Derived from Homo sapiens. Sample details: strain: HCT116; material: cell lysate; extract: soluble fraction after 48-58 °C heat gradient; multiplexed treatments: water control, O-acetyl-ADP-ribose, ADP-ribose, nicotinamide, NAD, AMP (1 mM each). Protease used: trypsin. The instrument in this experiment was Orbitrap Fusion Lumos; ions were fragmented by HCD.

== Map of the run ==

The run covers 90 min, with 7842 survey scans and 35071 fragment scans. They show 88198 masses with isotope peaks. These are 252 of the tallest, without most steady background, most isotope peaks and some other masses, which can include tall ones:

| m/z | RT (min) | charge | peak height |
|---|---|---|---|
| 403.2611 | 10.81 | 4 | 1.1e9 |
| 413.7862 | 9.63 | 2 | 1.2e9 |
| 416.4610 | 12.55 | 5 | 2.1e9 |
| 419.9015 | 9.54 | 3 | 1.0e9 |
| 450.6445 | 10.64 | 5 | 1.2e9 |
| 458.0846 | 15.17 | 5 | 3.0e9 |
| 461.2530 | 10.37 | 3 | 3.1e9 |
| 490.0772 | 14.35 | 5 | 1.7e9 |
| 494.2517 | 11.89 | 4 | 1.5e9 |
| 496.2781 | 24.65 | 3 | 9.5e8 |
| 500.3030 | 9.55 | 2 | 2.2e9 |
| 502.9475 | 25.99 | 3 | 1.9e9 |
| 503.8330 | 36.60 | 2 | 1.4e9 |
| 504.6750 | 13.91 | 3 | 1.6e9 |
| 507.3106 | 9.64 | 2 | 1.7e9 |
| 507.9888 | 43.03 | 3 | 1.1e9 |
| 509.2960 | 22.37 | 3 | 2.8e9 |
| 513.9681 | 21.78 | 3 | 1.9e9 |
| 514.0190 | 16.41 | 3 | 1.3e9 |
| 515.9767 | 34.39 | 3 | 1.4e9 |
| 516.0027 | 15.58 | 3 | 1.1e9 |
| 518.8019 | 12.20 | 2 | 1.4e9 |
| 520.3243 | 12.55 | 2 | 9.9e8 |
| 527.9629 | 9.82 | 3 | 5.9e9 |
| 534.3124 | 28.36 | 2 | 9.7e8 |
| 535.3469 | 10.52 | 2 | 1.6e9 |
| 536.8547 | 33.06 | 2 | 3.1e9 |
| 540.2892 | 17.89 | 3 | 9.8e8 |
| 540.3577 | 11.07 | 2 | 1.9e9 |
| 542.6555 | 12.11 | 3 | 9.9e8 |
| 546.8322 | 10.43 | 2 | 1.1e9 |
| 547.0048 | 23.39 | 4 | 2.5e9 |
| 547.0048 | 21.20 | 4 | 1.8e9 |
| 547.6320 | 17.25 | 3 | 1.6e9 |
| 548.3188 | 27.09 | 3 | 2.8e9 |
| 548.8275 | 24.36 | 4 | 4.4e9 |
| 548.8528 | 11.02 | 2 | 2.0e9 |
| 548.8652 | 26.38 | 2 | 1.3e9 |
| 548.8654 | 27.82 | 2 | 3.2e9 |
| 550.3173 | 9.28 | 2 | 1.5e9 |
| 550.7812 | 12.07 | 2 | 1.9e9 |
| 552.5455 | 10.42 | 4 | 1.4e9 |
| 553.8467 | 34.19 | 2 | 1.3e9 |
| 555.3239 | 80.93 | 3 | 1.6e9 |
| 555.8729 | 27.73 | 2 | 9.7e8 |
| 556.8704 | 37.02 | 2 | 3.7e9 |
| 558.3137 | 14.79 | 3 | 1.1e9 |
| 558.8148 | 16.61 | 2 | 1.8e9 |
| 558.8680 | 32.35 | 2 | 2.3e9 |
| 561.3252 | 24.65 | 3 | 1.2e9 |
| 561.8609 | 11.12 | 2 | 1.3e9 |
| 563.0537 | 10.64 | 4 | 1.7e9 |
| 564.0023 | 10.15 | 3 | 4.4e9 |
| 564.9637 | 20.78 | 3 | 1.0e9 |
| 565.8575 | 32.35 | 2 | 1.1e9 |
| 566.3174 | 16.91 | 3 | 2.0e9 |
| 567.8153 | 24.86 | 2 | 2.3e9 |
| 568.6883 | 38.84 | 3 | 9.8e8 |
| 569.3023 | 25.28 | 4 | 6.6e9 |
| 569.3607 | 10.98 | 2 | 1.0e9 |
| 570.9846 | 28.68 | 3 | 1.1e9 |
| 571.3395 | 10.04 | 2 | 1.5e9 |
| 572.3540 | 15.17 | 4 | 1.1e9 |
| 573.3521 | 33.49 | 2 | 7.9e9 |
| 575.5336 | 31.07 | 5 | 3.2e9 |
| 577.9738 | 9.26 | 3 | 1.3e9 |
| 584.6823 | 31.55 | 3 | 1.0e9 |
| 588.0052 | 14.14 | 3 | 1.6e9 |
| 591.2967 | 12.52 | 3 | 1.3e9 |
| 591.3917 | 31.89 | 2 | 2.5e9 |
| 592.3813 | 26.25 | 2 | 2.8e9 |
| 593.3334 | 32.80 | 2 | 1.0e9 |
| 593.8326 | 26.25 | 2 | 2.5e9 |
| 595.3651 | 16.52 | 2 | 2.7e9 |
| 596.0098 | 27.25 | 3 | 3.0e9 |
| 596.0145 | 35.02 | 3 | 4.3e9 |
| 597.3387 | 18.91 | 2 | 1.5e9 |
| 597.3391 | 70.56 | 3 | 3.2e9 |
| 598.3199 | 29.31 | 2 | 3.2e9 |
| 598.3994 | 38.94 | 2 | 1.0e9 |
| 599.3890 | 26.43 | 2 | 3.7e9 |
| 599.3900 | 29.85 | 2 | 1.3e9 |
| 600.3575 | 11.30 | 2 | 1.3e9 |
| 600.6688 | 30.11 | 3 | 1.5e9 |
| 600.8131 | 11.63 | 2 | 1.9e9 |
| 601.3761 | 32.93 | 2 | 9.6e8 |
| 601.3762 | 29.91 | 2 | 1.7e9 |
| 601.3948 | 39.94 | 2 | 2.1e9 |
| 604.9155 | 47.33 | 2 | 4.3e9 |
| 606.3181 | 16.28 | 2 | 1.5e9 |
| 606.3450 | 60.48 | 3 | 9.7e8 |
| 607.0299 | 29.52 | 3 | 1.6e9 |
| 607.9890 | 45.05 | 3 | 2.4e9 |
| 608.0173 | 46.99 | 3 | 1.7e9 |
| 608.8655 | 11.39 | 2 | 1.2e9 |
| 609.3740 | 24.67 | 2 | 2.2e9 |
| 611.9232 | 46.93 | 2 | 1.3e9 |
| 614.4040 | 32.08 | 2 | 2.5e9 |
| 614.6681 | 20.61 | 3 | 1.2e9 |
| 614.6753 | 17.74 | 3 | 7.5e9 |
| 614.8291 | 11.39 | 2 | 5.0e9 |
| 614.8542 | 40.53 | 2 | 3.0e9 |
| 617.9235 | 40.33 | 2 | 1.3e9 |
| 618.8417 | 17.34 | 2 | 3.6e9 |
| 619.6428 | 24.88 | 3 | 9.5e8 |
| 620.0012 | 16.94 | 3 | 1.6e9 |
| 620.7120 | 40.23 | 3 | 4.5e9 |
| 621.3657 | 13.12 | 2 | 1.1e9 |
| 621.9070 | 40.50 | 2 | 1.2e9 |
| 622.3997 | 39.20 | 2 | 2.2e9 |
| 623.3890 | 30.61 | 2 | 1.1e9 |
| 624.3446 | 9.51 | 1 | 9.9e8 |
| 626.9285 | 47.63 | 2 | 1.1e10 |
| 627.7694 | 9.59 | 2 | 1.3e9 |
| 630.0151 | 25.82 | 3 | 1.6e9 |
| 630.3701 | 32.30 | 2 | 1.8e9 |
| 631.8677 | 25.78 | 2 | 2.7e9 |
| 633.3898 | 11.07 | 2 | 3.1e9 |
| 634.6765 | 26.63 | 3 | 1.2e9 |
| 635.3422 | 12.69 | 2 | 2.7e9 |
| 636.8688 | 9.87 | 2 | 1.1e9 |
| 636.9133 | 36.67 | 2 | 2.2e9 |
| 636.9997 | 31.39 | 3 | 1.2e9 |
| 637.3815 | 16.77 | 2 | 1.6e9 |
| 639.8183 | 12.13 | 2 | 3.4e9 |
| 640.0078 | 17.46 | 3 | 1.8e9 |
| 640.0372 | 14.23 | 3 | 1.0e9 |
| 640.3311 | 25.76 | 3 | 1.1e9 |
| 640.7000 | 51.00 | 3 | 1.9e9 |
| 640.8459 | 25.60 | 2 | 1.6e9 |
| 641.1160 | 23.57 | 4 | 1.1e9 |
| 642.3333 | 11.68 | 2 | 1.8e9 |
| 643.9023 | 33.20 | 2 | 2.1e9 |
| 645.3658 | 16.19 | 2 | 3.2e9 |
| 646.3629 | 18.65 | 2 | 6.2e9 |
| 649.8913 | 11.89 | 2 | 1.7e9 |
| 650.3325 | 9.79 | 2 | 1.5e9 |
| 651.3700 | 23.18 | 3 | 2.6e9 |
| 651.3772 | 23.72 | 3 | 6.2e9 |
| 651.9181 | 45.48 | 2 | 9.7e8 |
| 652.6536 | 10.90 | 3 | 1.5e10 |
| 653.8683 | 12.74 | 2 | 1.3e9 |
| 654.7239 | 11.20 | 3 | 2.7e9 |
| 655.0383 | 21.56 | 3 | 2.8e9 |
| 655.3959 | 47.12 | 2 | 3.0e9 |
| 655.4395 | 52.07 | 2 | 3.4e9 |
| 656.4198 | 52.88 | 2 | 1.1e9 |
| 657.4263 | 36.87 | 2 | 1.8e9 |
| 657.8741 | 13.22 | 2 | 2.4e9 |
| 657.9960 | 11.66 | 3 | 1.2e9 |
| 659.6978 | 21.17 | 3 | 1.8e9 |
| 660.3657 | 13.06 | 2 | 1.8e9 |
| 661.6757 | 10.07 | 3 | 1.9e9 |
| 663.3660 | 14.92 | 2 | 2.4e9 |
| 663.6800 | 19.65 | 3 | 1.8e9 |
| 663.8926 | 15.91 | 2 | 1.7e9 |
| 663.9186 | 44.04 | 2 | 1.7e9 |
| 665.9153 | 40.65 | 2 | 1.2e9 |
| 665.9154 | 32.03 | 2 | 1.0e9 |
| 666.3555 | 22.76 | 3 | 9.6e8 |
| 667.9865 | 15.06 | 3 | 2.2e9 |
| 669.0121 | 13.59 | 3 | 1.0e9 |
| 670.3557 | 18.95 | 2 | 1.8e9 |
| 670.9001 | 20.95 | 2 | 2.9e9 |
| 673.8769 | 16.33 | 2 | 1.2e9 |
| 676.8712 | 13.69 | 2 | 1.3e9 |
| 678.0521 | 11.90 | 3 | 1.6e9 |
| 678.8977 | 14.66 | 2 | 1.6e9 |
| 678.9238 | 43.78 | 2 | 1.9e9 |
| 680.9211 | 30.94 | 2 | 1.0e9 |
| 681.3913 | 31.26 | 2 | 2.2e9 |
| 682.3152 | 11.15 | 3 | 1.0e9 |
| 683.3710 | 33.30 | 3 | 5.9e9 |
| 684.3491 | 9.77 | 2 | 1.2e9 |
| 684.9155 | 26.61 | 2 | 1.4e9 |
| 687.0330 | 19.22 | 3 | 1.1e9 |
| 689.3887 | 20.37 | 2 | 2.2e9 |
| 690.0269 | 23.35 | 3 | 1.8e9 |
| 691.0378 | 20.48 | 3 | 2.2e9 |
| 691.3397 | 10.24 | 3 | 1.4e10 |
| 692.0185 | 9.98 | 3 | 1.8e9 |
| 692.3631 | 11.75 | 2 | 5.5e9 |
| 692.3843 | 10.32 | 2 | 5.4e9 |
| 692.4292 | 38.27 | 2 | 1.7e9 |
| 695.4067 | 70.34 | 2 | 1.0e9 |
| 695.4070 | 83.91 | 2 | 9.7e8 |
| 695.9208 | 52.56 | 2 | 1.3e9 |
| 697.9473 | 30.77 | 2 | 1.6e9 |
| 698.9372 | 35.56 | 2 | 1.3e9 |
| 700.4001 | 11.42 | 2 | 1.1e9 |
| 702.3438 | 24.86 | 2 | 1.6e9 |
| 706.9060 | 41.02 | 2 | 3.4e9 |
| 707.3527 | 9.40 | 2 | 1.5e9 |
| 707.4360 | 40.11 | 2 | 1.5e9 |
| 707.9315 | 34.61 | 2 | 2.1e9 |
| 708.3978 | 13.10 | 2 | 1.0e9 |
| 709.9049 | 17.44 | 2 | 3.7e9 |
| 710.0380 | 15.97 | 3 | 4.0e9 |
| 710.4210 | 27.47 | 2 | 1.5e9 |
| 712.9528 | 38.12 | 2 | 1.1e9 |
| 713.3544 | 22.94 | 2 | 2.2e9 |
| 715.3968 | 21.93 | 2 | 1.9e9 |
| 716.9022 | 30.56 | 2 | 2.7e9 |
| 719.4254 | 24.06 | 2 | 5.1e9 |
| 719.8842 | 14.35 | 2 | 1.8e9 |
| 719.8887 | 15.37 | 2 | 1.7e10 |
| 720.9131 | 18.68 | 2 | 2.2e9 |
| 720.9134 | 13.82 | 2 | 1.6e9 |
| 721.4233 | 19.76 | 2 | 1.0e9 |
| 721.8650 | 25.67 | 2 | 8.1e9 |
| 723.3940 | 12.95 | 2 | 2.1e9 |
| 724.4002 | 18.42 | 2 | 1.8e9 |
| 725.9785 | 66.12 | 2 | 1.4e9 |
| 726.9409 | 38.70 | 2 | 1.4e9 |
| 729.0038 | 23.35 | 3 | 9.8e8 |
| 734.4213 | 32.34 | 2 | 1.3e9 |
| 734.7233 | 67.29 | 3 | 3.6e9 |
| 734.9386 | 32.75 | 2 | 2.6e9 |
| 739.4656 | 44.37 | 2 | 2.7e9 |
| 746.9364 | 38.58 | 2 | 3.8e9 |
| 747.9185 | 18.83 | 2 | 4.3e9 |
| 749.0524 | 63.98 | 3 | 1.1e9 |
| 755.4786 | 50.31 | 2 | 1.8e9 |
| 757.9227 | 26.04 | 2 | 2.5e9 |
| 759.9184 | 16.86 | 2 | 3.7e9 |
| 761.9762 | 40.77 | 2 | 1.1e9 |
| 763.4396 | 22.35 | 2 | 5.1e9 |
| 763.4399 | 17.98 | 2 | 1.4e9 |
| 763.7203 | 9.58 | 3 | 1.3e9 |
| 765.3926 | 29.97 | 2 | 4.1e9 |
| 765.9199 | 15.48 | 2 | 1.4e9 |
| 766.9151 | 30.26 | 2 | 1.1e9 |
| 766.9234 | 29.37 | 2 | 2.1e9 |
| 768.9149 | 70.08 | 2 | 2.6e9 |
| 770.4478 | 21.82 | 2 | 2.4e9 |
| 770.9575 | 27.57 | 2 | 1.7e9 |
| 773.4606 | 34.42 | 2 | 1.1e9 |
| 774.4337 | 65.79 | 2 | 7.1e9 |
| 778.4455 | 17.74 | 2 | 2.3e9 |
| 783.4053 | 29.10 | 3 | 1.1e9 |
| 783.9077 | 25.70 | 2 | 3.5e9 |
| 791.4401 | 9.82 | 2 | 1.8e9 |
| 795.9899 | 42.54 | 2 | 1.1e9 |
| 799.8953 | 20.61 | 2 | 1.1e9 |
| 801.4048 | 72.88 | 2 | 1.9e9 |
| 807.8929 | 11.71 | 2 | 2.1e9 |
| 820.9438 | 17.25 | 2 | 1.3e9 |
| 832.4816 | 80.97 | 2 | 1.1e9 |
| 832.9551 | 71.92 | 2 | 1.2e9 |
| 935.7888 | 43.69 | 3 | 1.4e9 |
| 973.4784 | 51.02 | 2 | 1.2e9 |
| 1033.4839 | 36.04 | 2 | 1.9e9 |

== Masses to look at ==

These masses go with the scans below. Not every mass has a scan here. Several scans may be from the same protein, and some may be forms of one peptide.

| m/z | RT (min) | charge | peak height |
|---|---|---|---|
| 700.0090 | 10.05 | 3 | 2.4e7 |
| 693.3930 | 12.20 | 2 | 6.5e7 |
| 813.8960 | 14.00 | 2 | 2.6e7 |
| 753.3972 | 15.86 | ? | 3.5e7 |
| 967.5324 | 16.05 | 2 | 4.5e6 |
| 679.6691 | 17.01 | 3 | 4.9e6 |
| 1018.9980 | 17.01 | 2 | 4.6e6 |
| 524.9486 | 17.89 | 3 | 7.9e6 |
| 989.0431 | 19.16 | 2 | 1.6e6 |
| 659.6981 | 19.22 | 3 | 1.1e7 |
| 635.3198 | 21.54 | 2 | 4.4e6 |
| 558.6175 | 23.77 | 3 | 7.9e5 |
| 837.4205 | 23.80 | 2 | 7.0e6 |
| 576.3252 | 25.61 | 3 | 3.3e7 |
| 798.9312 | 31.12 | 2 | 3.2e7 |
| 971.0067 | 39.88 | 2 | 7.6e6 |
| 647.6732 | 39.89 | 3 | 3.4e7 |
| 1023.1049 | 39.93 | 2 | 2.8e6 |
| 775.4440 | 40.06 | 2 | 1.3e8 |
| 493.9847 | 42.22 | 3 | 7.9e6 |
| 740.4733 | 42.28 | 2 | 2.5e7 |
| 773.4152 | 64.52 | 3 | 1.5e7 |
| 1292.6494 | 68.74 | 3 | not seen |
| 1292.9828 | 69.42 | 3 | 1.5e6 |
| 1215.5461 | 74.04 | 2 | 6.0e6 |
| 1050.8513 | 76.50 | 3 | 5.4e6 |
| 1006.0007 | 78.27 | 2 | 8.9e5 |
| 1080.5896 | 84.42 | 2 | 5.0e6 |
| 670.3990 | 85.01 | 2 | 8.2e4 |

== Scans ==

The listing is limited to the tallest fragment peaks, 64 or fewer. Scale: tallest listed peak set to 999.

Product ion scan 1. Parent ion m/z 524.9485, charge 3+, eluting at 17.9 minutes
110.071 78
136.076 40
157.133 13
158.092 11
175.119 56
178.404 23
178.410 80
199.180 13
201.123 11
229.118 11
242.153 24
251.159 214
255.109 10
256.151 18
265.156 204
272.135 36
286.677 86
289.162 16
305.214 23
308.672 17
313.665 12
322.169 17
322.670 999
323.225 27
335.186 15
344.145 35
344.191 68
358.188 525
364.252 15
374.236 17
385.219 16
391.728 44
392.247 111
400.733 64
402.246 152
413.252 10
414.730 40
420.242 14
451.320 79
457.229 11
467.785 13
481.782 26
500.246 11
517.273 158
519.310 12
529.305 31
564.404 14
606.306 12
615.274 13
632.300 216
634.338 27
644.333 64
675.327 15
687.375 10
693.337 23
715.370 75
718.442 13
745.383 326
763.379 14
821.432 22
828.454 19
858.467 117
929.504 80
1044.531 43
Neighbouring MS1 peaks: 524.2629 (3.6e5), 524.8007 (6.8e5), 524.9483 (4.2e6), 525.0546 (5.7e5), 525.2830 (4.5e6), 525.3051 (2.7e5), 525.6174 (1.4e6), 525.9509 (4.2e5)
Putative peptide: [TMTpro]-SHDAIIDDLNR
ID confidence: firm
Assignments:
imm H: 110.071
y1-NH3: 158.092
y1: 175.119
internal ID-CO: 201.123
internal ID: 229.118
b2-H2O^2: 256.151
b2^2: 265.156
y2-NH3: 272.135
y2: 289.162
cleaved tag: 305.214
b3-H2O^2: 313.665
b3^2: 322.670
internal IDD: 344.145
b4^2: 358.188
a1: 364.252
y3-NH3: 385.219
b1: 392.247
y3: 402.246
b5^2: 414.730
internal IIDD: 457.229
y4-NH3: 500.246
y4: 517.273
b2: 529.305
y5-NH3: 615.274
y5: 632.300
b3: 644.333
a4: 687.375
b4: 715.370
y6: 745.383
b5: 828.454
y7: 858.467
y8: 929.504
y9: 1044.531

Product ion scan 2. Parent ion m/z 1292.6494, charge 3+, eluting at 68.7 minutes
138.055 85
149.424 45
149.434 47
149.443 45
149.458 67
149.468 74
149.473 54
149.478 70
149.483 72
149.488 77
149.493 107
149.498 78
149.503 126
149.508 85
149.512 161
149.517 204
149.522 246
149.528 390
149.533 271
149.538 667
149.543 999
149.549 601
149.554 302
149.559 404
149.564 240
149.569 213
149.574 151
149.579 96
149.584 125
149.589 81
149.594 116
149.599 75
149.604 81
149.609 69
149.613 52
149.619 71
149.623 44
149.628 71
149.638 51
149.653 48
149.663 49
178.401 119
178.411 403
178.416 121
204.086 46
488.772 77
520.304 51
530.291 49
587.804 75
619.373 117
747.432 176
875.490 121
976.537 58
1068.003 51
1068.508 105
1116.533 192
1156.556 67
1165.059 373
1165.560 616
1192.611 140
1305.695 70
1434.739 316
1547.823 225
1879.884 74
Putative peptide: [TMTpro]-TNVQQTTDLEIPPPGTPHSELLEEVEC[Carbamidomethyl]TPSPR
ID confidence: good
Assignments:
b2: 520.304
b3: 619.373
b4: 747.432
b5: 875.490
b6: 976.537
y19^2: 1068.003
y19^2 isotope: 1068.508
y20^2: 1116.533
y21-NH3^2: 1156.556
y21^2: 1165.059
y21^2 isotope: 1165.560
b8: 1192.611
b9: 1305.695
b10: 1434.739
b11: 1547.823
y16: 1879.884

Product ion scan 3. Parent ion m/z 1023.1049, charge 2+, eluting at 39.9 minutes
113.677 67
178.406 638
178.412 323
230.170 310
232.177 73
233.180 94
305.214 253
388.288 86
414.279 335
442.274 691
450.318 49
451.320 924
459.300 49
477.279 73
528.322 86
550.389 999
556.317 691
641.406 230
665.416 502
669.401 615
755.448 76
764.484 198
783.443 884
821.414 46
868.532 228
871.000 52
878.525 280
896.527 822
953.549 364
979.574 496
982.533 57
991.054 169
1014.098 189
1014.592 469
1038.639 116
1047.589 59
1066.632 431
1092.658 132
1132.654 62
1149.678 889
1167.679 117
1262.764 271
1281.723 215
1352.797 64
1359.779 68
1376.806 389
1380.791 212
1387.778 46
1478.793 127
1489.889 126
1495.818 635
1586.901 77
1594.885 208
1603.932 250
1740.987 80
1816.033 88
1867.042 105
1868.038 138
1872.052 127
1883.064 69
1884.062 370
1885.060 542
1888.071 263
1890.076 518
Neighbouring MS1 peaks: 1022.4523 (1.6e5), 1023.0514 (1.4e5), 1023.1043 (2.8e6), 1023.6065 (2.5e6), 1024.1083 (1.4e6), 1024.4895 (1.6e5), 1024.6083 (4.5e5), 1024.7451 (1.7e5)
Putative peptide: [TMTpro]-HNINIGITNVDVK[TMTpro]
ID confidence: firm
Assignments:
cleaved tag: 305.214
a1: 414.279
b1: 442.274
y1: 451.320
b6^2: 477.279
a2: 528.322
y2: 550.389
b2: 556.317
a3: 641.406
y3: 665.416
b3: 669.401
a4: 755.448
y4: 764.484
b4: 783.443
a5: 868.532
y5: 878.525
b5: 896.527
b6: 953.549
y6: 979.574
precursor-H2O^2: 1014.098
precursor-NH3^2: 1014.592
a7: 1038.639
b7: 1066.632
y7: 1092.658
y8-NH3: 1132.654
y8: 1149.678
b8: 1167.679
y9: 1262.764
b9: 1281.723
a10: 1352.797
y10-NH3: 1359.779
y10: 1376.806
b10: 1380.791
b11-NH3: 1478.793
y11: 1489.889
b11: 1495.818
y12-NH3: 1586.901
b12: 1594.885
y12: 1603.932

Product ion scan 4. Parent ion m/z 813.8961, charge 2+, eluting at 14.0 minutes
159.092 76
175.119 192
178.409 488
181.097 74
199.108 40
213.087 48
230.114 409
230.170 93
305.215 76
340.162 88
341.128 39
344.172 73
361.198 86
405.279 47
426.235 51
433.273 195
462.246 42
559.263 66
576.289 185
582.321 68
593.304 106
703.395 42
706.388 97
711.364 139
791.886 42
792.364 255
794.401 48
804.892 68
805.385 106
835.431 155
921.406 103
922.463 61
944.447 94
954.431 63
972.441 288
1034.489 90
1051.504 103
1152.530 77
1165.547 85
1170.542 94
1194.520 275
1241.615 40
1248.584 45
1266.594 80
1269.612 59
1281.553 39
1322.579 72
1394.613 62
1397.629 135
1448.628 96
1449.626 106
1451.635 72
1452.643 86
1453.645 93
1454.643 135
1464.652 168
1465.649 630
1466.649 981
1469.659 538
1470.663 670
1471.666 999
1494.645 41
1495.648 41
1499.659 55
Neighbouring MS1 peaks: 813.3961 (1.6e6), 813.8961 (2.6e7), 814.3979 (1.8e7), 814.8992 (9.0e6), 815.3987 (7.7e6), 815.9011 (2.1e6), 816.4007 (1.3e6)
Putative peptide: [TMTpro]-QC[Carbamidomethyl]IESENTWR
ID confidence: firm
Assignments:
imm W: 159.092
y1: 175.119
cleaved tag: 305.215
y2-NH3: 344.172
y2: 361.198
a1: 405.279
b1: 433.273
y3: 462.246
y4-NH3: 559.263
y4: 576.289
b2: 593.304
b3: 706.388
y6: 792.364
precursor-H2O^2: 804.892
precursor-NH3^2: 805.385
b4: 835.431
y7: 921.406
b5: 922.463
y8: 1034.489
b6: 1051.504
b7: 1165.547
y9: 1194.520
b8-H2O: 1248.584
b8: 1266.594

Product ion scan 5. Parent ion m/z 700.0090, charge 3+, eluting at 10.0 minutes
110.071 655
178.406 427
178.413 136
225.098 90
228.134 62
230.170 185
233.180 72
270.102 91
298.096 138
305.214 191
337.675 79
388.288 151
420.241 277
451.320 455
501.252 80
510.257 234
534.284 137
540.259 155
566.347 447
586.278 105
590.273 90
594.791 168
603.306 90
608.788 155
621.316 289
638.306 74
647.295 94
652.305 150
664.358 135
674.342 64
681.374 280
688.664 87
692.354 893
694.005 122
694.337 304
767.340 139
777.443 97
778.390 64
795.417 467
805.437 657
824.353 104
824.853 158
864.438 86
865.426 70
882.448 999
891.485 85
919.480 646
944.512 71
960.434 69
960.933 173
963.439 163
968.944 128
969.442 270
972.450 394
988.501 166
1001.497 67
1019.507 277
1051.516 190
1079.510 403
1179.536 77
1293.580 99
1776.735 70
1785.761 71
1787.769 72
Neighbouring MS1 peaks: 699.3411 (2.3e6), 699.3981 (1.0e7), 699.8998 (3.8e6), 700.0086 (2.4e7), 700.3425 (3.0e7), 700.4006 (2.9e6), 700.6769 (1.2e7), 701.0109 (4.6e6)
Putative peptide: [TMTpro]-DNSALNC[Carbamidomethyl]HSNDDK[TMTpro]
ID confidence: firm
Assignments:
imm H: 110.071
internal HS: 225.098
internal LN: 228.134
internal C[Carbamidomethyl]H-CO: 270.102
internal C[Carbamidomethyl]H: 298.096
cleaved tag: 305.214
b1: 420.241
y1: 451.320
y6-H2O^2: 501.252
y6^2: 510.257
b2: 534.284
y2: 566.347
y7^2: 590.273
b3-H2O: 603.306
b8^2: 608.788
b3: 621.316
y8^2: 647.295
b9^2: 652.305
a4: 664.358
b4-H2O: 674.342
y3: 681.374
b4: 692.354
precursor-H2O^3: 694.005
precursor-NH3^3: 694.337
a5: 777.443
y4-NH3: 778.390
y4: 795.417
b5: 805.437
b12^2: 824.353
b12^2 isotope: 824.853
y5-H2O: 864.438
y5-NH3: 865.426
y5: 882.448
a6: 891.485
b6: 919.480
y6-H2O: 1001.497
y6: 1019.507
a7: 1051.516
b7: 1079.510
y7: 1179.536
y8: 1293.580

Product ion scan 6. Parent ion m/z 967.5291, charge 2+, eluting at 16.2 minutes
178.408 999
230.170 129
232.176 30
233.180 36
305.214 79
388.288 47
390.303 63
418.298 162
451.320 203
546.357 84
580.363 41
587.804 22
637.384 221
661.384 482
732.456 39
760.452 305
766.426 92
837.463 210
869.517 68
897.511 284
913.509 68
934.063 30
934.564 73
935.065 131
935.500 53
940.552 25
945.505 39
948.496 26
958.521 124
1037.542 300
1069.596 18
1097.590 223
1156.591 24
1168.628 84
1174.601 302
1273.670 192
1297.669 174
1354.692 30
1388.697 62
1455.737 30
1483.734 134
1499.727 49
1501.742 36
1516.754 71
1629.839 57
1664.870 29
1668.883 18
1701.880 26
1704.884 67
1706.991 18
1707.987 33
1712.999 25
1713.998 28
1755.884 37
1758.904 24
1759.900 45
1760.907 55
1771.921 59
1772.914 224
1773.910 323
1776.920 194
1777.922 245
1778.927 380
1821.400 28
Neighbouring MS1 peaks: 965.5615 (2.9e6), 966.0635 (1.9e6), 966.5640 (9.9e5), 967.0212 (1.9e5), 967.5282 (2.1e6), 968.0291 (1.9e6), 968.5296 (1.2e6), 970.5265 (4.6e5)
Putative peptide: [TMTpro]-LQDVHAEAEGEK[TMTpro]
ID confidence: firm
Assignments:
cleaved tag: 305.214
a1: 390.303
b1: 418.298
y1: 451.320
b2: 546.357
y2: 580.363
y8^2: 587.804
y3: 637.384
b3: 661.384
a4: 732.456
b4: 760.452
y4: 766.426
y5: 837.463
a5: 869.517
b5: 897.511
y6-H2O: 948.496
precursor-H2O^2: 958.521
y7: 1037.542
a7: 1069.596
b7: 1097.590
y8-H2O: 1156.591
b8: 1168.628
y8: 1174.601
y9: 1273.670
b9: 1297.669
b10: 1354.692
y10: 1388.697
a11: 1455.737
b11: 1483.734
y11-NH3: 1499.727
y11: 1516.754

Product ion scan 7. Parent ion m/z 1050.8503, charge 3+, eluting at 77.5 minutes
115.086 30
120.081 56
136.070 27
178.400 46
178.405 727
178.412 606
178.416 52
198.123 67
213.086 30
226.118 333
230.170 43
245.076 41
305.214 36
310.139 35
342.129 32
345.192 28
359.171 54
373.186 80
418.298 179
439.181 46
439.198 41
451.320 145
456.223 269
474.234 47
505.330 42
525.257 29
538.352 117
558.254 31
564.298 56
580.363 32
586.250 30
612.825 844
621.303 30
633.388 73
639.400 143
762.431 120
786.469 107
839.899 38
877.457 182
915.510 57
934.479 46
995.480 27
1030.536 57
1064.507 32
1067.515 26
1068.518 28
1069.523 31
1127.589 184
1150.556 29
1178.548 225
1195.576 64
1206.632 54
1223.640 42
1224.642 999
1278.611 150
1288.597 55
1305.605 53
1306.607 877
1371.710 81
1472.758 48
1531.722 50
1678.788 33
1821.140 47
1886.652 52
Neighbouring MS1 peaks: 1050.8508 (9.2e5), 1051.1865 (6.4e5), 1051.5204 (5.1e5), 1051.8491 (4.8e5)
Putative peptide: [TMTpro]-ISQEDGDEQPQFTFPPDEFTSK[TMTpro]
ID confidence: firm
Assignments:
imm F: 120.081
internal QP-CO: 198.123
internal PD: 213.086
internal QP: 226.118
internal ED: 245.076
cleaved tag: 305.214
internal PPD: 310.139
internal PDE: 342.129
internal PQF: 373.186
b1: 418.298
internal PPDE: 439.181
y1: 451.320
internal PQFT: 474.234
b2: 505.330
y2: 538.352
y7^2: 564.298
internal PPDEF: 586.250
y8^2: 612.825
internal PQFTF: 621.303
b3: 633.388
y3: 639.400
b4: 762.431
y4: 786.469
b5: 877.457
y5: 915.510
b6: 934.479
y6: 1030.536
y7: 1127.589
a8: 1150.556
b8: 1178.548
y8-H2O: 1206.632
y8: 1224.642
a9: 1278.611
b9-H2O: 1288.597
b9: 1306.607
y9: 1371.710
y10: 1472.758
b11: 1531.722
b12: 1678.788

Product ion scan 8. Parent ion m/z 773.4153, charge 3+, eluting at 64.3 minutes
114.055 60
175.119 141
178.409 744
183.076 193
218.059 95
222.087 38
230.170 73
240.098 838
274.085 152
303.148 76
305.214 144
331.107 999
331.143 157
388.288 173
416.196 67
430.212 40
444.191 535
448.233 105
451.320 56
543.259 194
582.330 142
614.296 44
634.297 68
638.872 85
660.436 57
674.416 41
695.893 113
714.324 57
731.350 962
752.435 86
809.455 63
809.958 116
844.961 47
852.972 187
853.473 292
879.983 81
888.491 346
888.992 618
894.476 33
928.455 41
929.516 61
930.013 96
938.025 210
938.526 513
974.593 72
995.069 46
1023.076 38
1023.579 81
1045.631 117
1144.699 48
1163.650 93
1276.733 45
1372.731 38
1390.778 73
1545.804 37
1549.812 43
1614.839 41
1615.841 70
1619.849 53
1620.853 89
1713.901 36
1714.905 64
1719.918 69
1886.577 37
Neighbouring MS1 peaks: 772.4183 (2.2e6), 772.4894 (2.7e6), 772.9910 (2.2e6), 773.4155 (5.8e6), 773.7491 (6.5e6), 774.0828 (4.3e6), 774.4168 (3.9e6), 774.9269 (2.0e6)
Putative peptide: [Acetyl]-AC[Carbamidomethyl]GLVASNLNLK[TMTpro]PGEC[Carbamidomethyl]LR
ID confidence: firm
Assignments:
b1: 114.055
y1: 175.119
internal C[Carbamidomethyl]G: 218.059
b2: 274.085
cleaved tag: 305.214
b3: 331.107
internal C[Carbamidomethyl]GL: 331.143
a4: 416.196
internal C[Carbamidomethyl]GLV: 430.212
b4: 444.191
y3: 448.233
b5: 543.259
y7^2: 582.330
b6: 614.296
y5: 634.297
y8^2: 638.872
internal NLK[TMTpro]: 660.436
y9^2: 695.893
y6-NH3: 714.324
y6: 731.350
y10^2: 752.435
y11^2: 809.455
y11^2 isotope: 809.958
y12^2: 852.972
y12^2 isotope: 853.473
y13-NH3^2: 879.983
y13^2: 888.491
y13^2 isotope: 888.992
b9: 928.455
y14-NH3^2: 929.516
y14-NH3^2 isotope: 930.013
y14^2: 938.025
y16^2: 1023.076
y16^2 isotope: 1023.579
y7: 1163.650
y8: 1276.733
y9: 1390.778

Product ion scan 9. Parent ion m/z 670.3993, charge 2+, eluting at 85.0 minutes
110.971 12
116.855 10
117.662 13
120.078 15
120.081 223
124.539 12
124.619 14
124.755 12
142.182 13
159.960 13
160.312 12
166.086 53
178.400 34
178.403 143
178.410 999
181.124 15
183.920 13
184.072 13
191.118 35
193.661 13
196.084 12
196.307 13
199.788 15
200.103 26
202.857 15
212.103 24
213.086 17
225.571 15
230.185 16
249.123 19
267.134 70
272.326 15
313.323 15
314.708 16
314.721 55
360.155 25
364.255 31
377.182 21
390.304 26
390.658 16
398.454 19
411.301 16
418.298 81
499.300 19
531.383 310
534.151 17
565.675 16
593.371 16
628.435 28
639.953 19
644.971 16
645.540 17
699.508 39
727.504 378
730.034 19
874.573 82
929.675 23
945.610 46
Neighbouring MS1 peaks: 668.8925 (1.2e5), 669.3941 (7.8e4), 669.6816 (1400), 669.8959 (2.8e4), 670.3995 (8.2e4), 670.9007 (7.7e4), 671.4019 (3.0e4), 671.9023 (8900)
Putative peptide: [TMTpro]-LLPVFAQTF
ID confidence: firm
Assignments:
imm F: 120.081
y1: 166.086
internal AQ: 200.103
y2-H2O: 249.123
y2: 267.134
y3-H2O: 377.182
a1: 390.304
b1: 418.298
b2: 531.383
b3: 628.435
a4: 699.508
b4: 727.504
b5: 874.573
b6: 945.610

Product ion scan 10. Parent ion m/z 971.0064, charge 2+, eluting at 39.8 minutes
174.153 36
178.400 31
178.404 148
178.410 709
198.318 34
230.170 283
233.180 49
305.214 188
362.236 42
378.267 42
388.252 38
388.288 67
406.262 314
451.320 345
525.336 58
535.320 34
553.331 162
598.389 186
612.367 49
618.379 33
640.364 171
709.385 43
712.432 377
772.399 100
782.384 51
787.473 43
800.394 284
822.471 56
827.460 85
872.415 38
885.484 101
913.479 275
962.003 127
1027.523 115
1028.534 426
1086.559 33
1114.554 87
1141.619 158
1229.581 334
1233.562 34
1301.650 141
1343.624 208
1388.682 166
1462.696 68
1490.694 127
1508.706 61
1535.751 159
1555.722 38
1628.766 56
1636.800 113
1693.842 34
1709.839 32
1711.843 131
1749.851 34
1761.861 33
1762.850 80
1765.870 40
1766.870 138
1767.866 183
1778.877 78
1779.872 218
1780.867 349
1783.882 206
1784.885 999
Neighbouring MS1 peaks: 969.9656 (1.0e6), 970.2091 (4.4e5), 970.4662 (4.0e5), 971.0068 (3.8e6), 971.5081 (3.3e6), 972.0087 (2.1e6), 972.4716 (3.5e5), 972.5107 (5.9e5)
Putative peptide: [TMTpro]-TFSC[Carbamidomethyl]LGGSDNFK[TMTpro]
ID confidence: firm
Assignments:
cleaved tag: 305.214
a1: 378.267
b1: 406.262
y1: 451.320
a2: 525.336
b2-H2O: 535.320
b2: 553.331
y2: 598.389
a3: 612.367
b3: 640.364
y3: 712.432
a4: 772.399
b4-H2O: 782.384
b4: 800.394
y4: 827.460
a5: 885.484
b5: 913.479
precursor-H2O^2: 962.003
b7: 1027.523
y7: 1028.534
a8: 1086.559
b8: 1114.554
y8: 1141.619
b9: 1229.581
y9: 1301.650
b10: 1343.624
y10: 1388.682
a11: 1462.696
b11: 1490.694
y11: 1535.751

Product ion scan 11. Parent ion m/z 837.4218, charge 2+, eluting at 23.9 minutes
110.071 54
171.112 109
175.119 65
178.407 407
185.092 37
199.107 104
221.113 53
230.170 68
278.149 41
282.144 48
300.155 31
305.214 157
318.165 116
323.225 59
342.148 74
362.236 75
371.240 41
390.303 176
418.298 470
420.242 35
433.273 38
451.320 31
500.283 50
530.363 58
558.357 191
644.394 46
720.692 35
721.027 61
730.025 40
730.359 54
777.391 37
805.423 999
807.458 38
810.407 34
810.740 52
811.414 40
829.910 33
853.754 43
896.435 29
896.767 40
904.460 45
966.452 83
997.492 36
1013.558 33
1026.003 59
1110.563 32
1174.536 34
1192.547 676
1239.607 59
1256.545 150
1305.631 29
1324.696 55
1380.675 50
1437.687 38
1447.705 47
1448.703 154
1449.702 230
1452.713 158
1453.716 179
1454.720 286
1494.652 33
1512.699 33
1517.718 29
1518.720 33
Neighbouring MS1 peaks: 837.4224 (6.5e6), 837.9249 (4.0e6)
Putative peptide: [TMTpro]-LPEYSSEEIM[Oxidation]R
ID confidence: firm
Assignments:
y1: 175.119
cleaved tag: 305.214
y3-CH4SO: 371.240
a1: 390.303
b1: 418.298
y4-CH4SO: 500.283
b3: 644.394
precursor-CH4SO^2: 805.423
b4: 807.458
y8-CH4SO: 966.452
b7: 1110.563
y10-CH4SO: 1192.547
b8: 1239.607
y10: 1256.545

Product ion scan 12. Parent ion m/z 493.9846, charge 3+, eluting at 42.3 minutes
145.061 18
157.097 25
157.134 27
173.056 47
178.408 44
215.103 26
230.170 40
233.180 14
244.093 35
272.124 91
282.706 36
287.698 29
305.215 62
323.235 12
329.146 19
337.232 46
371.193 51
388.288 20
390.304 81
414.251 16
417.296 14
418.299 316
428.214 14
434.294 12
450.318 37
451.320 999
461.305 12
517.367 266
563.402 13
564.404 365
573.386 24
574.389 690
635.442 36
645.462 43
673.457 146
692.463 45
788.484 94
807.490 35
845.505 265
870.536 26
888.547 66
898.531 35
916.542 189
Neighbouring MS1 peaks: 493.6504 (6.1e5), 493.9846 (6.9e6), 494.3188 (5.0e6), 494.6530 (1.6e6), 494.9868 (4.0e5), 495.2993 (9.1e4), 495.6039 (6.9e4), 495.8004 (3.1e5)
Putative peptide: [TMTpro]-IVGVDGAIK[TMTpro]
ID confidence: firm
Assignments:
internal DG-CO: 145.061
internal VG: 157.097
internal DG: 173.056
internal VD: 215.103
internal DGA: 244.093
internal GVD: 272.124
y2^2: 282.706
cleaved tag: 305.215
internal GVDG: 329.146
internal VGVD: 371.193
a1: 390.304
b1: 418.299
y1-NH3: 434.294
y1: 451.320
b2: 517.367
y2: 564.404
b3: 574.389
y3: 635.442
a4: 645.462
b4: 673.457
y4: 692.463
b5: 788.484
y5: 807.490
b6: 845.505
y6-H2O: 888.547
b7-H2O: 898.531
b7: 916.542

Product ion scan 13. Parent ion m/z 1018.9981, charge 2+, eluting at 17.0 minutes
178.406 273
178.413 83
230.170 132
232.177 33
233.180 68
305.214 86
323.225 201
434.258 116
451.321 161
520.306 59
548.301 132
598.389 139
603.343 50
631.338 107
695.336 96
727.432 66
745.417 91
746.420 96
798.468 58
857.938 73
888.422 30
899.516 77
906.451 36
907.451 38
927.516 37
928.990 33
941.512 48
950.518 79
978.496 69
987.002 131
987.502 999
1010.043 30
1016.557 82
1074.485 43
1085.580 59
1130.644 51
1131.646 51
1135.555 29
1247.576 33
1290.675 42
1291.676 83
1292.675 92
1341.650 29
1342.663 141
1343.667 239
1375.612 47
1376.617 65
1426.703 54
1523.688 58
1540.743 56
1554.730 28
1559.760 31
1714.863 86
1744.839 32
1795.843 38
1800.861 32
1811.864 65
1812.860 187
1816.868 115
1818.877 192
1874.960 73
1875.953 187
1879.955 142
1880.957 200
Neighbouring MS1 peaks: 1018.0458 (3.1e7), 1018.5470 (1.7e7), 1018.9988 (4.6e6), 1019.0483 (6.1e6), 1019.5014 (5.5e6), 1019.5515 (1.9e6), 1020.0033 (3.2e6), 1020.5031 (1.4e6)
Putative peptide: [TMTpro]-ENM[Oxidation]PC[Carbamidomethyl]GETAEFK[TMTpro]
ID confidence: firm
Assignments:
cleaved tag: 305.214
b1: 434.258
y1: 451.321
a2: 520.306
b2: 548.301
y2: 598.389
b3-CH4SO: 631.338
b3: 695.336
y3: 727.432
y4: 798.468
b5-CH4SO: 888.422
y5: 899.516
precursor-CH4SO^2: 987.002
b7-CH4SO: 1074.485
y7: 1085.580
y9: 1342.663
b10-CH4SO: 1375.612
b10-CH4SO isotope: 1376.617

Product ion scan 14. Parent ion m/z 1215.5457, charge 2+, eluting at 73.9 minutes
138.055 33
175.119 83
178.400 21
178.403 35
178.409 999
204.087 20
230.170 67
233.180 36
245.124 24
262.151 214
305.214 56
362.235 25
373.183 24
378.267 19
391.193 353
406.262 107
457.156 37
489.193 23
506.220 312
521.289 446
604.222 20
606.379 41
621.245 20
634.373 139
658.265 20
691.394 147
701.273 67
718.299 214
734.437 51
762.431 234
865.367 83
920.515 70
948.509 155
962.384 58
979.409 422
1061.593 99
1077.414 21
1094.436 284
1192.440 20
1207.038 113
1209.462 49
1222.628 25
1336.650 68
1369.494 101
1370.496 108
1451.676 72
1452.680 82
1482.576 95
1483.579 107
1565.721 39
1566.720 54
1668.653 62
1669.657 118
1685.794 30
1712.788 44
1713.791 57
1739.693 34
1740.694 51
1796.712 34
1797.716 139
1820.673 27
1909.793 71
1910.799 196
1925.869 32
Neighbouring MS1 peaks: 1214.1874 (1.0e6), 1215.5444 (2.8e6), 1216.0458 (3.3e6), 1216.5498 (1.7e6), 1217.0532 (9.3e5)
Putative peptide: [TMTpro]-TDLGAWLC[Carbamidomethyl]DDNFPDDESR
ID confidence: firm
Assignments:
y1: 175.119
y2-NH3: 245.124
y2: 262.151
cleaved tag: 305.214
y3-H2O: 373.183
a1: 378.267
y3: 391.193
b1: 406.262
internal PDDE: 457.156
y4-NH3: 489.193
y4: 506.220
b2: 521.289
y5-NH3: 604.222
a3: 606.379
y5: 621.245
b3: 634.373
b4: 691.394
y6-NH3: 701.273
y6: 718.299
a5: 734.437
b5: 762.431
y7: 865.367
a6: 920.515
b6: 948.509
y8-NH3: 962.384
y8: 979.409
b7: 1061.593
y9-NH3: 1077.414
y9: 1094.436
y10-NH3: 1192.440
precursor-NH3^2: 1207.038
y10: 1209.462
b9: 1336.650
y11: 1369.494
y11 isotope: 1370.496
b10: 1451.676
b10 isotope: 1452.680
y12: 1482.576
y12 isotope: 1483.579
b11: 1565.721
b11 isotope: 1566.720
y13: 1668.653
y13 isotope: 1669.657
b12: 1712.788
b12 isotope: 1713.791
y14: 1739.693
y14 isotope: 1740.694
y15: 1796.712
y16: 1909.793

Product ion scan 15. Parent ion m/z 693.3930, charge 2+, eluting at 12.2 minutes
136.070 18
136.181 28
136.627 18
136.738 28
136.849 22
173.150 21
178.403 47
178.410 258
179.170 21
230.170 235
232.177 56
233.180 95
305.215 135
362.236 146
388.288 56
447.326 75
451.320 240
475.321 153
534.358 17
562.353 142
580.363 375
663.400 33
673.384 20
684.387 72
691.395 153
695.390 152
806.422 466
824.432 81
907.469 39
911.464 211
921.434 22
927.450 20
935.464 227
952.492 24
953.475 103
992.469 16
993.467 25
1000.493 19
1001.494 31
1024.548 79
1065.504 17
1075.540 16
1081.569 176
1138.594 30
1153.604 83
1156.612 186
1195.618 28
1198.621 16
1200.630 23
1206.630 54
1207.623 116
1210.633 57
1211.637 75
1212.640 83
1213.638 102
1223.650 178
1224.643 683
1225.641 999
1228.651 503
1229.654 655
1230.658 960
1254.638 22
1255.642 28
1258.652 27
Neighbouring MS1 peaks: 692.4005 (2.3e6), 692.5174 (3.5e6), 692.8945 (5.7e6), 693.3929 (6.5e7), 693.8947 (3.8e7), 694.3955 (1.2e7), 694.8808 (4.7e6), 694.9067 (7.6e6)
Putative peptide: [TMTpro]-GLSEDEK[TMTpro]
ID confidence: firm
Assignments:
cleaved tag: 305.215
b1: 362.236
a2: 447.326
y1: 451.320
b2: 475.321
a3: 534.358
b3: 562.353
y2: 580.363
a4: 663.400
b4-H2O: 673.384
precursor-H2O^2: 684.387
b4: 691.395
y3: 695.390
b5: 806.422
y4: 824.432
a6: 907.469
y5: 911.464
b6: 935.464
y6: 1024.548

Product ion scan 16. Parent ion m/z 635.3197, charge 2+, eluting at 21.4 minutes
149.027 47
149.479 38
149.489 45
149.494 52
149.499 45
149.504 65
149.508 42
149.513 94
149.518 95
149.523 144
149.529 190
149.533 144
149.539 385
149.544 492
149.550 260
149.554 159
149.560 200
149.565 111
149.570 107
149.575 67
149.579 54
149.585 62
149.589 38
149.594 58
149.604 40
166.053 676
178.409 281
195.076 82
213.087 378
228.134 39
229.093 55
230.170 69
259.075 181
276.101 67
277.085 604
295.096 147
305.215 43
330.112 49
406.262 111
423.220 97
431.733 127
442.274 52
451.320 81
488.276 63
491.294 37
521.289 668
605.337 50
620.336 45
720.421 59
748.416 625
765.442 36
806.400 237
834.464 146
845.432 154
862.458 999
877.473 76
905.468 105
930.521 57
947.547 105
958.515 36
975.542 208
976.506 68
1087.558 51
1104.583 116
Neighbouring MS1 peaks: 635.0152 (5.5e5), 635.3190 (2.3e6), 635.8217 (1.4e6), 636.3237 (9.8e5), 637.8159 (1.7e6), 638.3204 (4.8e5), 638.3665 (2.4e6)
Putative peptide: [TMTpro]-TDLNNLEM[Oxidation]
ID confidence: firm
Assignments:
y1: 166.053
internal LN: 228.134
internal NN: 229.093
y2-H2O: 277.085
y2: 295.096
cleaved tag: 305.215
b1: 406.262
b2: 521.289
a4: 720.421
b4: 748.416
a5: 834.464
b5-NH3: 845.432
b5: 862.458
a6: 947.547
b6-NH3: 958.515
b6: 975.542
b7-NH3: 1087.558
b7: 1104.583

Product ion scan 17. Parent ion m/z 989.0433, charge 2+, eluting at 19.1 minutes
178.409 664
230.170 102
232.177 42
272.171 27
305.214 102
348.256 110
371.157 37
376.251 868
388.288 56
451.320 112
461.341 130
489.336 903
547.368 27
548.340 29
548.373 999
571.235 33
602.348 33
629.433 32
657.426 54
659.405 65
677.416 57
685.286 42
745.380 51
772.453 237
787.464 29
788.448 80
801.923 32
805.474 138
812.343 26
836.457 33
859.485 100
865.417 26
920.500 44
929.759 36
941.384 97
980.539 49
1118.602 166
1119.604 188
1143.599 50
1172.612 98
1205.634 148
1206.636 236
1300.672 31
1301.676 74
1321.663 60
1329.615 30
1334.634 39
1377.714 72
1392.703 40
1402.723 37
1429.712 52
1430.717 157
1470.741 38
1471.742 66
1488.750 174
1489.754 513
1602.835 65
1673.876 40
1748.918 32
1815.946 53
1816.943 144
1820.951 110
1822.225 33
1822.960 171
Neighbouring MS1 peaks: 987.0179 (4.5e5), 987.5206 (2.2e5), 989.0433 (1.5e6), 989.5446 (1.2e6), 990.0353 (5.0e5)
Putative peptide: [TMTpro]-AIPADSPTDQEPK[TMTpro]
ID confidence: firm
Assignments:
cleaved tag: 305.214
a1: 348.256
internal PADS: 371.157
b1: 376.251
y1: 451.320
a2: 461.341
b2: 489.336
y2: 548.373
internal PTDQE: 571.235
a4: 629.433
b4: 657.426
y3-H2O: 659.405
y3: 677.416
b5: 772.453
y4-H2O: 787.464
y4-NH3: 788.448
y4: 805.474
b6: 859.485
y5: 920.500
precursor-NH3^2: 980.539
y7: 1118.602
y7 isotope: 1119.604
b9: 1172.612
y8: 1205.634
b10: 1300.672
b11: 1429.712
y11-H2O: 1470.741
y11-H2O isotope: 1471.742
y11: 1488.750

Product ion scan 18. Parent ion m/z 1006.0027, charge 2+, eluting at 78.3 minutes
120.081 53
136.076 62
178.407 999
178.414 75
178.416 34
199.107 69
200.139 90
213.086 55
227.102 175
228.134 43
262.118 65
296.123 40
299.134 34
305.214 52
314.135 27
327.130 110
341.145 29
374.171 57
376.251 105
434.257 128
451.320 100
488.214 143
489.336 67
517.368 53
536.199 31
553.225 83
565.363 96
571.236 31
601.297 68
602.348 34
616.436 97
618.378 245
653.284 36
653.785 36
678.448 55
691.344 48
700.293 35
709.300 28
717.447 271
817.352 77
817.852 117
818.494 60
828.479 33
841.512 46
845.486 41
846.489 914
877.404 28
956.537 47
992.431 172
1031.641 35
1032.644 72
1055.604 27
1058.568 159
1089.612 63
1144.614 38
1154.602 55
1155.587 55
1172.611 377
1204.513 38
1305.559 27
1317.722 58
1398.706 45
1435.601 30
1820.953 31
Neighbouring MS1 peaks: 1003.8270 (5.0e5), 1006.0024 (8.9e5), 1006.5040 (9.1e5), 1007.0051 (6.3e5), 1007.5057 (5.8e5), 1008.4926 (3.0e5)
Putative peptide: [TMTpro]-ALEVEPDNPEFNIGY
ID confidence: firm
Assignments:
imm F: 120.081
imm Y: 136.076
cleaved tag: 305.214
internal PDN: 327.130
internal NPE: 341.145
internal PEF: 374.171
b1: 376.251
internal NPEF: 488.214
b2: 489.336
internal PDNPE: 553.225
internal PEFNI: 601.297
b3: 618.378
internal PDNPEF: 700.293
b4: 717.447
a5: 818.494
b5-H2O: 828.479
b5: 846.489
b7: 1058.568
a8: 1144.614
b8-H2O: 1154.602
b8-NH3: 1155.587
b8: 1172.611
b10: 1398.706

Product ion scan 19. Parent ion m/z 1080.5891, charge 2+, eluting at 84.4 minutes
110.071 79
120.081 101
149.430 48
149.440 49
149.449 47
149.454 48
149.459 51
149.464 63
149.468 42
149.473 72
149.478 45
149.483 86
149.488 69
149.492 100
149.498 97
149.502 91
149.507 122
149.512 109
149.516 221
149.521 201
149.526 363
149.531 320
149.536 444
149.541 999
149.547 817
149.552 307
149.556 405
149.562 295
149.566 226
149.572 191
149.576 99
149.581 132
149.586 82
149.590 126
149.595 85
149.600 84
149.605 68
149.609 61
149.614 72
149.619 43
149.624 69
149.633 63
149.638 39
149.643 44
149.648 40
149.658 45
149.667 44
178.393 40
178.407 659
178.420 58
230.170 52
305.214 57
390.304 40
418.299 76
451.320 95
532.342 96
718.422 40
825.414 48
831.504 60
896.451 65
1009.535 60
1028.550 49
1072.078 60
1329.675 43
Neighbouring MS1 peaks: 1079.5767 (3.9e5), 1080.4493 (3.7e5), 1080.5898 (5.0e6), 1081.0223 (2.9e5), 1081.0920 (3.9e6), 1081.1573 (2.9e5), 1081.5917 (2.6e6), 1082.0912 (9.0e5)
Putative peptide: [TMTpro]-LNWLSVDFNNW[Oxidation]K[TMTpro]
ID confidence: speculative
Assignments:
imm F: 120.081
cleaved tag: 305.214
a1: 390.304
b1: 418.299
y1: 451.320
b2: 532.342
b3: 718.422
b4: 831.504
y5: 1028.550
precursor-NH3^2: 1072.078
y8: 1329.675

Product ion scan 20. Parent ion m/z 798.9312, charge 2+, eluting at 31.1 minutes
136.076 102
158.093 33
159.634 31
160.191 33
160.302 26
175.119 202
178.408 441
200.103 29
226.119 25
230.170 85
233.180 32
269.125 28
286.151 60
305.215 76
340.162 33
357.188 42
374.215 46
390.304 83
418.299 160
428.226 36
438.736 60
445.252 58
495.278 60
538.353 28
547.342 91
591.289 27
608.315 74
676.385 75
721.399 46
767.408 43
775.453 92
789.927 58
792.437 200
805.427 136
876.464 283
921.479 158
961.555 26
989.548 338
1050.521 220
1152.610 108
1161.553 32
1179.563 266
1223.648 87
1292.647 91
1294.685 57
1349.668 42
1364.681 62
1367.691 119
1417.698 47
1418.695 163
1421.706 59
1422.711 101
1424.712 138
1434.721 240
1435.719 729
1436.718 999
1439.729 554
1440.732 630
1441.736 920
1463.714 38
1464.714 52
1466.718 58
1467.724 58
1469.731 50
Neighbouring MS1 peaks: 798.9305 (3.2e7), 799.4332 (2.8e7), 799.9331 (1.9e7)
Putative peptide: [TMTpro]-LEEEALYAAQR
ID confidence: firm
Assignments:
imm Y: 136.076
y1-NH3: 158.093
y1: 175.119
y2-NH3: 286.151
cleaved tag: 305.215
y3-NH3: 357.188
y3: 374.215
a1: 390.304
b1: 418.299
y4-NH3: 428.226
y4: 445.252
b2: 547.342
y5-NH3: 591.289
y5: 608.315
b3: 676.385
y6: 721.399
precursor-H2O^2: 789.927
y7: 792.437
b4: 805.427
b5: 876.464
y8: 921.479
a6: 961.555
b6: 989.548
y9: 1050.521
b7: 1152.610
y10-H2O: 1161.553
y10: 1179.563
b8: 1223.648
b9: 1294.685

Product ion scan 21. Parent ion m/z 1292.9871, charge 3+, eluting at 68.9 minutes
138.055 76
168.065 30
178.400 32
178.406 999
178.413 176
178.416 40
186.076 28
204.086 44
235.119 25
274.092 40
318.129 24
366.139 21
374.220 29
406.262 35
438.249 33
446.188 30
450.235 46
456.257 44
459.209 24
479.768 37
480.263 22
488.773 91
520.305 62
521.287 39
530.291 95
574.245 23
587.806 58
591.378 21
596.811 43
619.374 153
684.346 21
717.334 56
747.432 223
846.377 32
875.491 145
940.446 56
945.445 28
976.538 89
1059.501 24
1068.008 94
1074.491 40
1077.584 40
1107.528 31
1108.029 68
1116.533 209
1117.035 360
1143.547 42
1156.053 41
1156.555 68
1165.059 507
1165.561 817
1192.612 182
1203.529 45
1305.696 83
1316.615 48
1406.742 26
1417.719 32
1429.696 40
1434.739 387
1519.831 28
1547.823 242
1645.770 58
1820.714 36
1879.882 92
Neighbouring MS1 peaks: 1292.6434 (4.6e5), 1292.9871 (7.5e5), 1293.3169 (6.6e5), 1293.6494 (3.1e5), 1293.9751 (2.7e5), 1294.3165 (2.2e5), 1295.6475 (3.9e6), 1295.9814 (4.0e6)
Putative peptide: [TMTpro]-TNVQQTTDLEIPPPGTPHSELLEEVEC[Carbamidomethyl]TPSPR picked at isotope +1
ID confidence: firm
Assignments:
internal PH: 235.119
internal TTD: 318.129
b1: 406.262
y4-H2O: 438.249
internal QTTD: 446.188
internal PPPGT: 450.235
y4: 456.257
internal TDLE: 459.209
b2: 520.305
a3: 591.378
b3: 619.374
y6: 717.334
b4: 747.432
y7: 846.377
b5: 875.491
y16^2: 940.446
y8: 945.445
b6: 976.538
y19-NH3^2: 1059.501
y19^2: 1068.008
y9: 1074.491
b7: 1077.584
y20-H2O^2: 1107.528
y20-NH3^2: 1108.029
y20^2: 1116.533
y20^2 isotope: 1117.035
y21-H2O^2: 1156.053
y21-NH3^2: 1156.555
y21^2: 1165.059
y21^2 isotope: 1165.561
b8: 1192.612
y10: 1203.529
b9: 1305.696
y11: 1316.615
a10: 1406.742
b10-NH3: 1417.719
y12: 1429.696
b10: 1434.739
a11: 1519.831
b11: 1547.823
y14: 1645.770
y16: 1879.882

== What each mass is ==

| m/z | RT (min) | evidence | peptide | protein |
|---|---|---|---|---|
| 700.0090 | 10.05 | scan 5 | [TMTpro]-DNSALNC[Carbamidomethyl]HSNDDK[TMTpro] | HECTD1 |
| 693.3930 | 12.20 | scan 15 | [TMTpro]-GLSEDEK[TMTpro] | HECTD1 |
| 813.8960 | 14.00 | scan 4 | [TMTpro]-QC[Carbamidomethyl]IESENTWR | HECTD1 |
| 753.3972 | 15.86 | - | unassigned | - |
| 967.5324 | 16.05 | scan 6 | [TMTpro]-LQDVHAEAEGEK[TMTpro] | IFIT5 |
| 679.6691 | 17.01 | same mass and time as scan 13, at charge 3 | [TMTpro]-ENM[Oxidation]PC[Carbamidomethyl]GETAEFK[TMTpro] | OXR1 |
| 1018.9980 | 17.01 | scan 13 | [TMTpro]-ENM[Oxidation]PC[Carbamidomethyl]GETAEFK[TMTpro] | OXR1 |
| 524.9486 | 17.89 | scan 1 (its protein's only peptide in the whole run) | [TMTpro]-SHDAIIDDLNR | UACA (rests on one peptide) |
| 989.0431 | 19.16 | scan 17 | [TMTpro]-AIPADSPTDQEPK[TMTpro] | FLVCR1 |
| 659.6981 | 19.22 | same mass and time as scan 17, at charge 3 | [TMTpro]-AIPADSPTDQEPK[TMTpro] | FLVCR1 |
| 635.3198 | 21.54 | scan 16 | [TMTpro]-TDLNNLEM[Oxidation] | OXR1 |
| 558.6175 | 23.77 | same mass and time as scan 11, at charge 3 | [TMTpro]-LPEYSSEEIM[Oxidation]R | HECTD1 |
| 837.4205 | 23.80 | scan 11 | [TMTpro]-LPEYSSEEIM[Oxidation]R | HECTD1 |
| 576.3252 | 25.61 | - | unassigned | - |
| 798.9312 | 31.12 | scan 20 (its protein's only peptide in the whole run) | [TMTpro]-LEEEALYAAQR | AP1AR (rests on one peptide) |
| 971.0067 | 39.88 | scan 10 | [TMTpro]-TFSC[Carbamidomethyl]LGGSDNFK[TMTpro] | PTGES3 |
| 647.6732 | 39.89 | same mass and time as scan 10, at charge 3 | [TMTpro]-TFSC[Carbamidomethyl]LGGSDNFK[TMTpro] | PTGES3 |
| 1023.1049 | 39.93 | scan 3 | [TMTpro]-HNINIGITNVDVK[TMTpro] | FLVCR1 |
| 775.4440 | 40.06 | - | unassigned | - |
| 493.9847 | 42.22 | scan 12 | [TMTpro]-IVGVDGAIK[TMTpro] | HECTD1 |
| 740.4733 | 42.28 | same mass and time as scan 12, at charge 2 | [TMTpro]-IVGVDGAIK[TMTpro] | HECTD1 |
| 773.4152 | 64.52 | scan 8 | [Acetyl]-AC[Carbamidomethyl]GLVASNLNLK[TMTpro]PGEC[Carbamidomethyl]LR | LGALS1 |
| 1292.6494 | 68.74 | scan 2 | [TMTpro]-TNVQQTTDLEIPPPGTPHSELLEEVEC[Carbamidomethyl]TPSPR | HECTD1 |
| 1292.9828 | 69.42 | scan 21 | [TMTpro]-TNVQQTTDLEIPPPGTPHSELLEEVEC[Carbamidomethyl]TPSPR picked at isotope +1 | HECTD1 |
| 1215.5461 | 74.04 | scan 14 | [TMTpro]-TDLGAWLC[Carbamidomethyl]DDNFPDDESR | HECTD1 |
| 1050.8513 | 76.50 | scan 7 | [TMTpro]-ISQEDGDEQPQFTFPPDEFTSK[TMTpro] | HECTD1 |
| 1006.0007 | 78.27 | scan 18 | [TMTpro]-ALEVEPDNPEFNIGY | IFIT5 |
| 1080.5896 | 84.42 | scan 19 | [TMTpro]-LNWLSVDFNNW[Oxidation]K[TMTpro] (only a guess) | PTGES3, if the peptide is right |
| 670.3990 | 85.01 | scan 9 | [TMTpro]-LLPVFAQTF | HECTD1 |

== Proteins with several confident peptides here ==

- Scans 2, 4, 5, 7, 9, 11, 12, 14, 15 and 21: 9 peptides of E3 ubiquitin-protein ligase HECTD1 (HECTD1, Q9ULT8). These scans cover residues 92-100, 524-532, 877-886, 1121-1133, 1785-1816, 2018-2039, 2188-2205, 2378-2384 and 2585-2595 of its 2610 residues.
- Scans 3 and 17: 2 peptides of Choline/ethanolamine transporter FLVCR1 (FLVCR1, Q9Y5Y0). These scans cover residues 518-543 of its 555 residues.
- Scans 6 and 18: 2 peptides of Interferon-induced protein with tetratricopeptide repeats 5 (IFIT5, Q13325). These scans cover residues 166-180 and 225-236 of its 482 residues.
- Scans 13 and 16: 2 peptides of Oxidation resistance protein 1 (OXR1, Q8N573). These scans cover residues 413-420 and 467-478 of its 874 residues.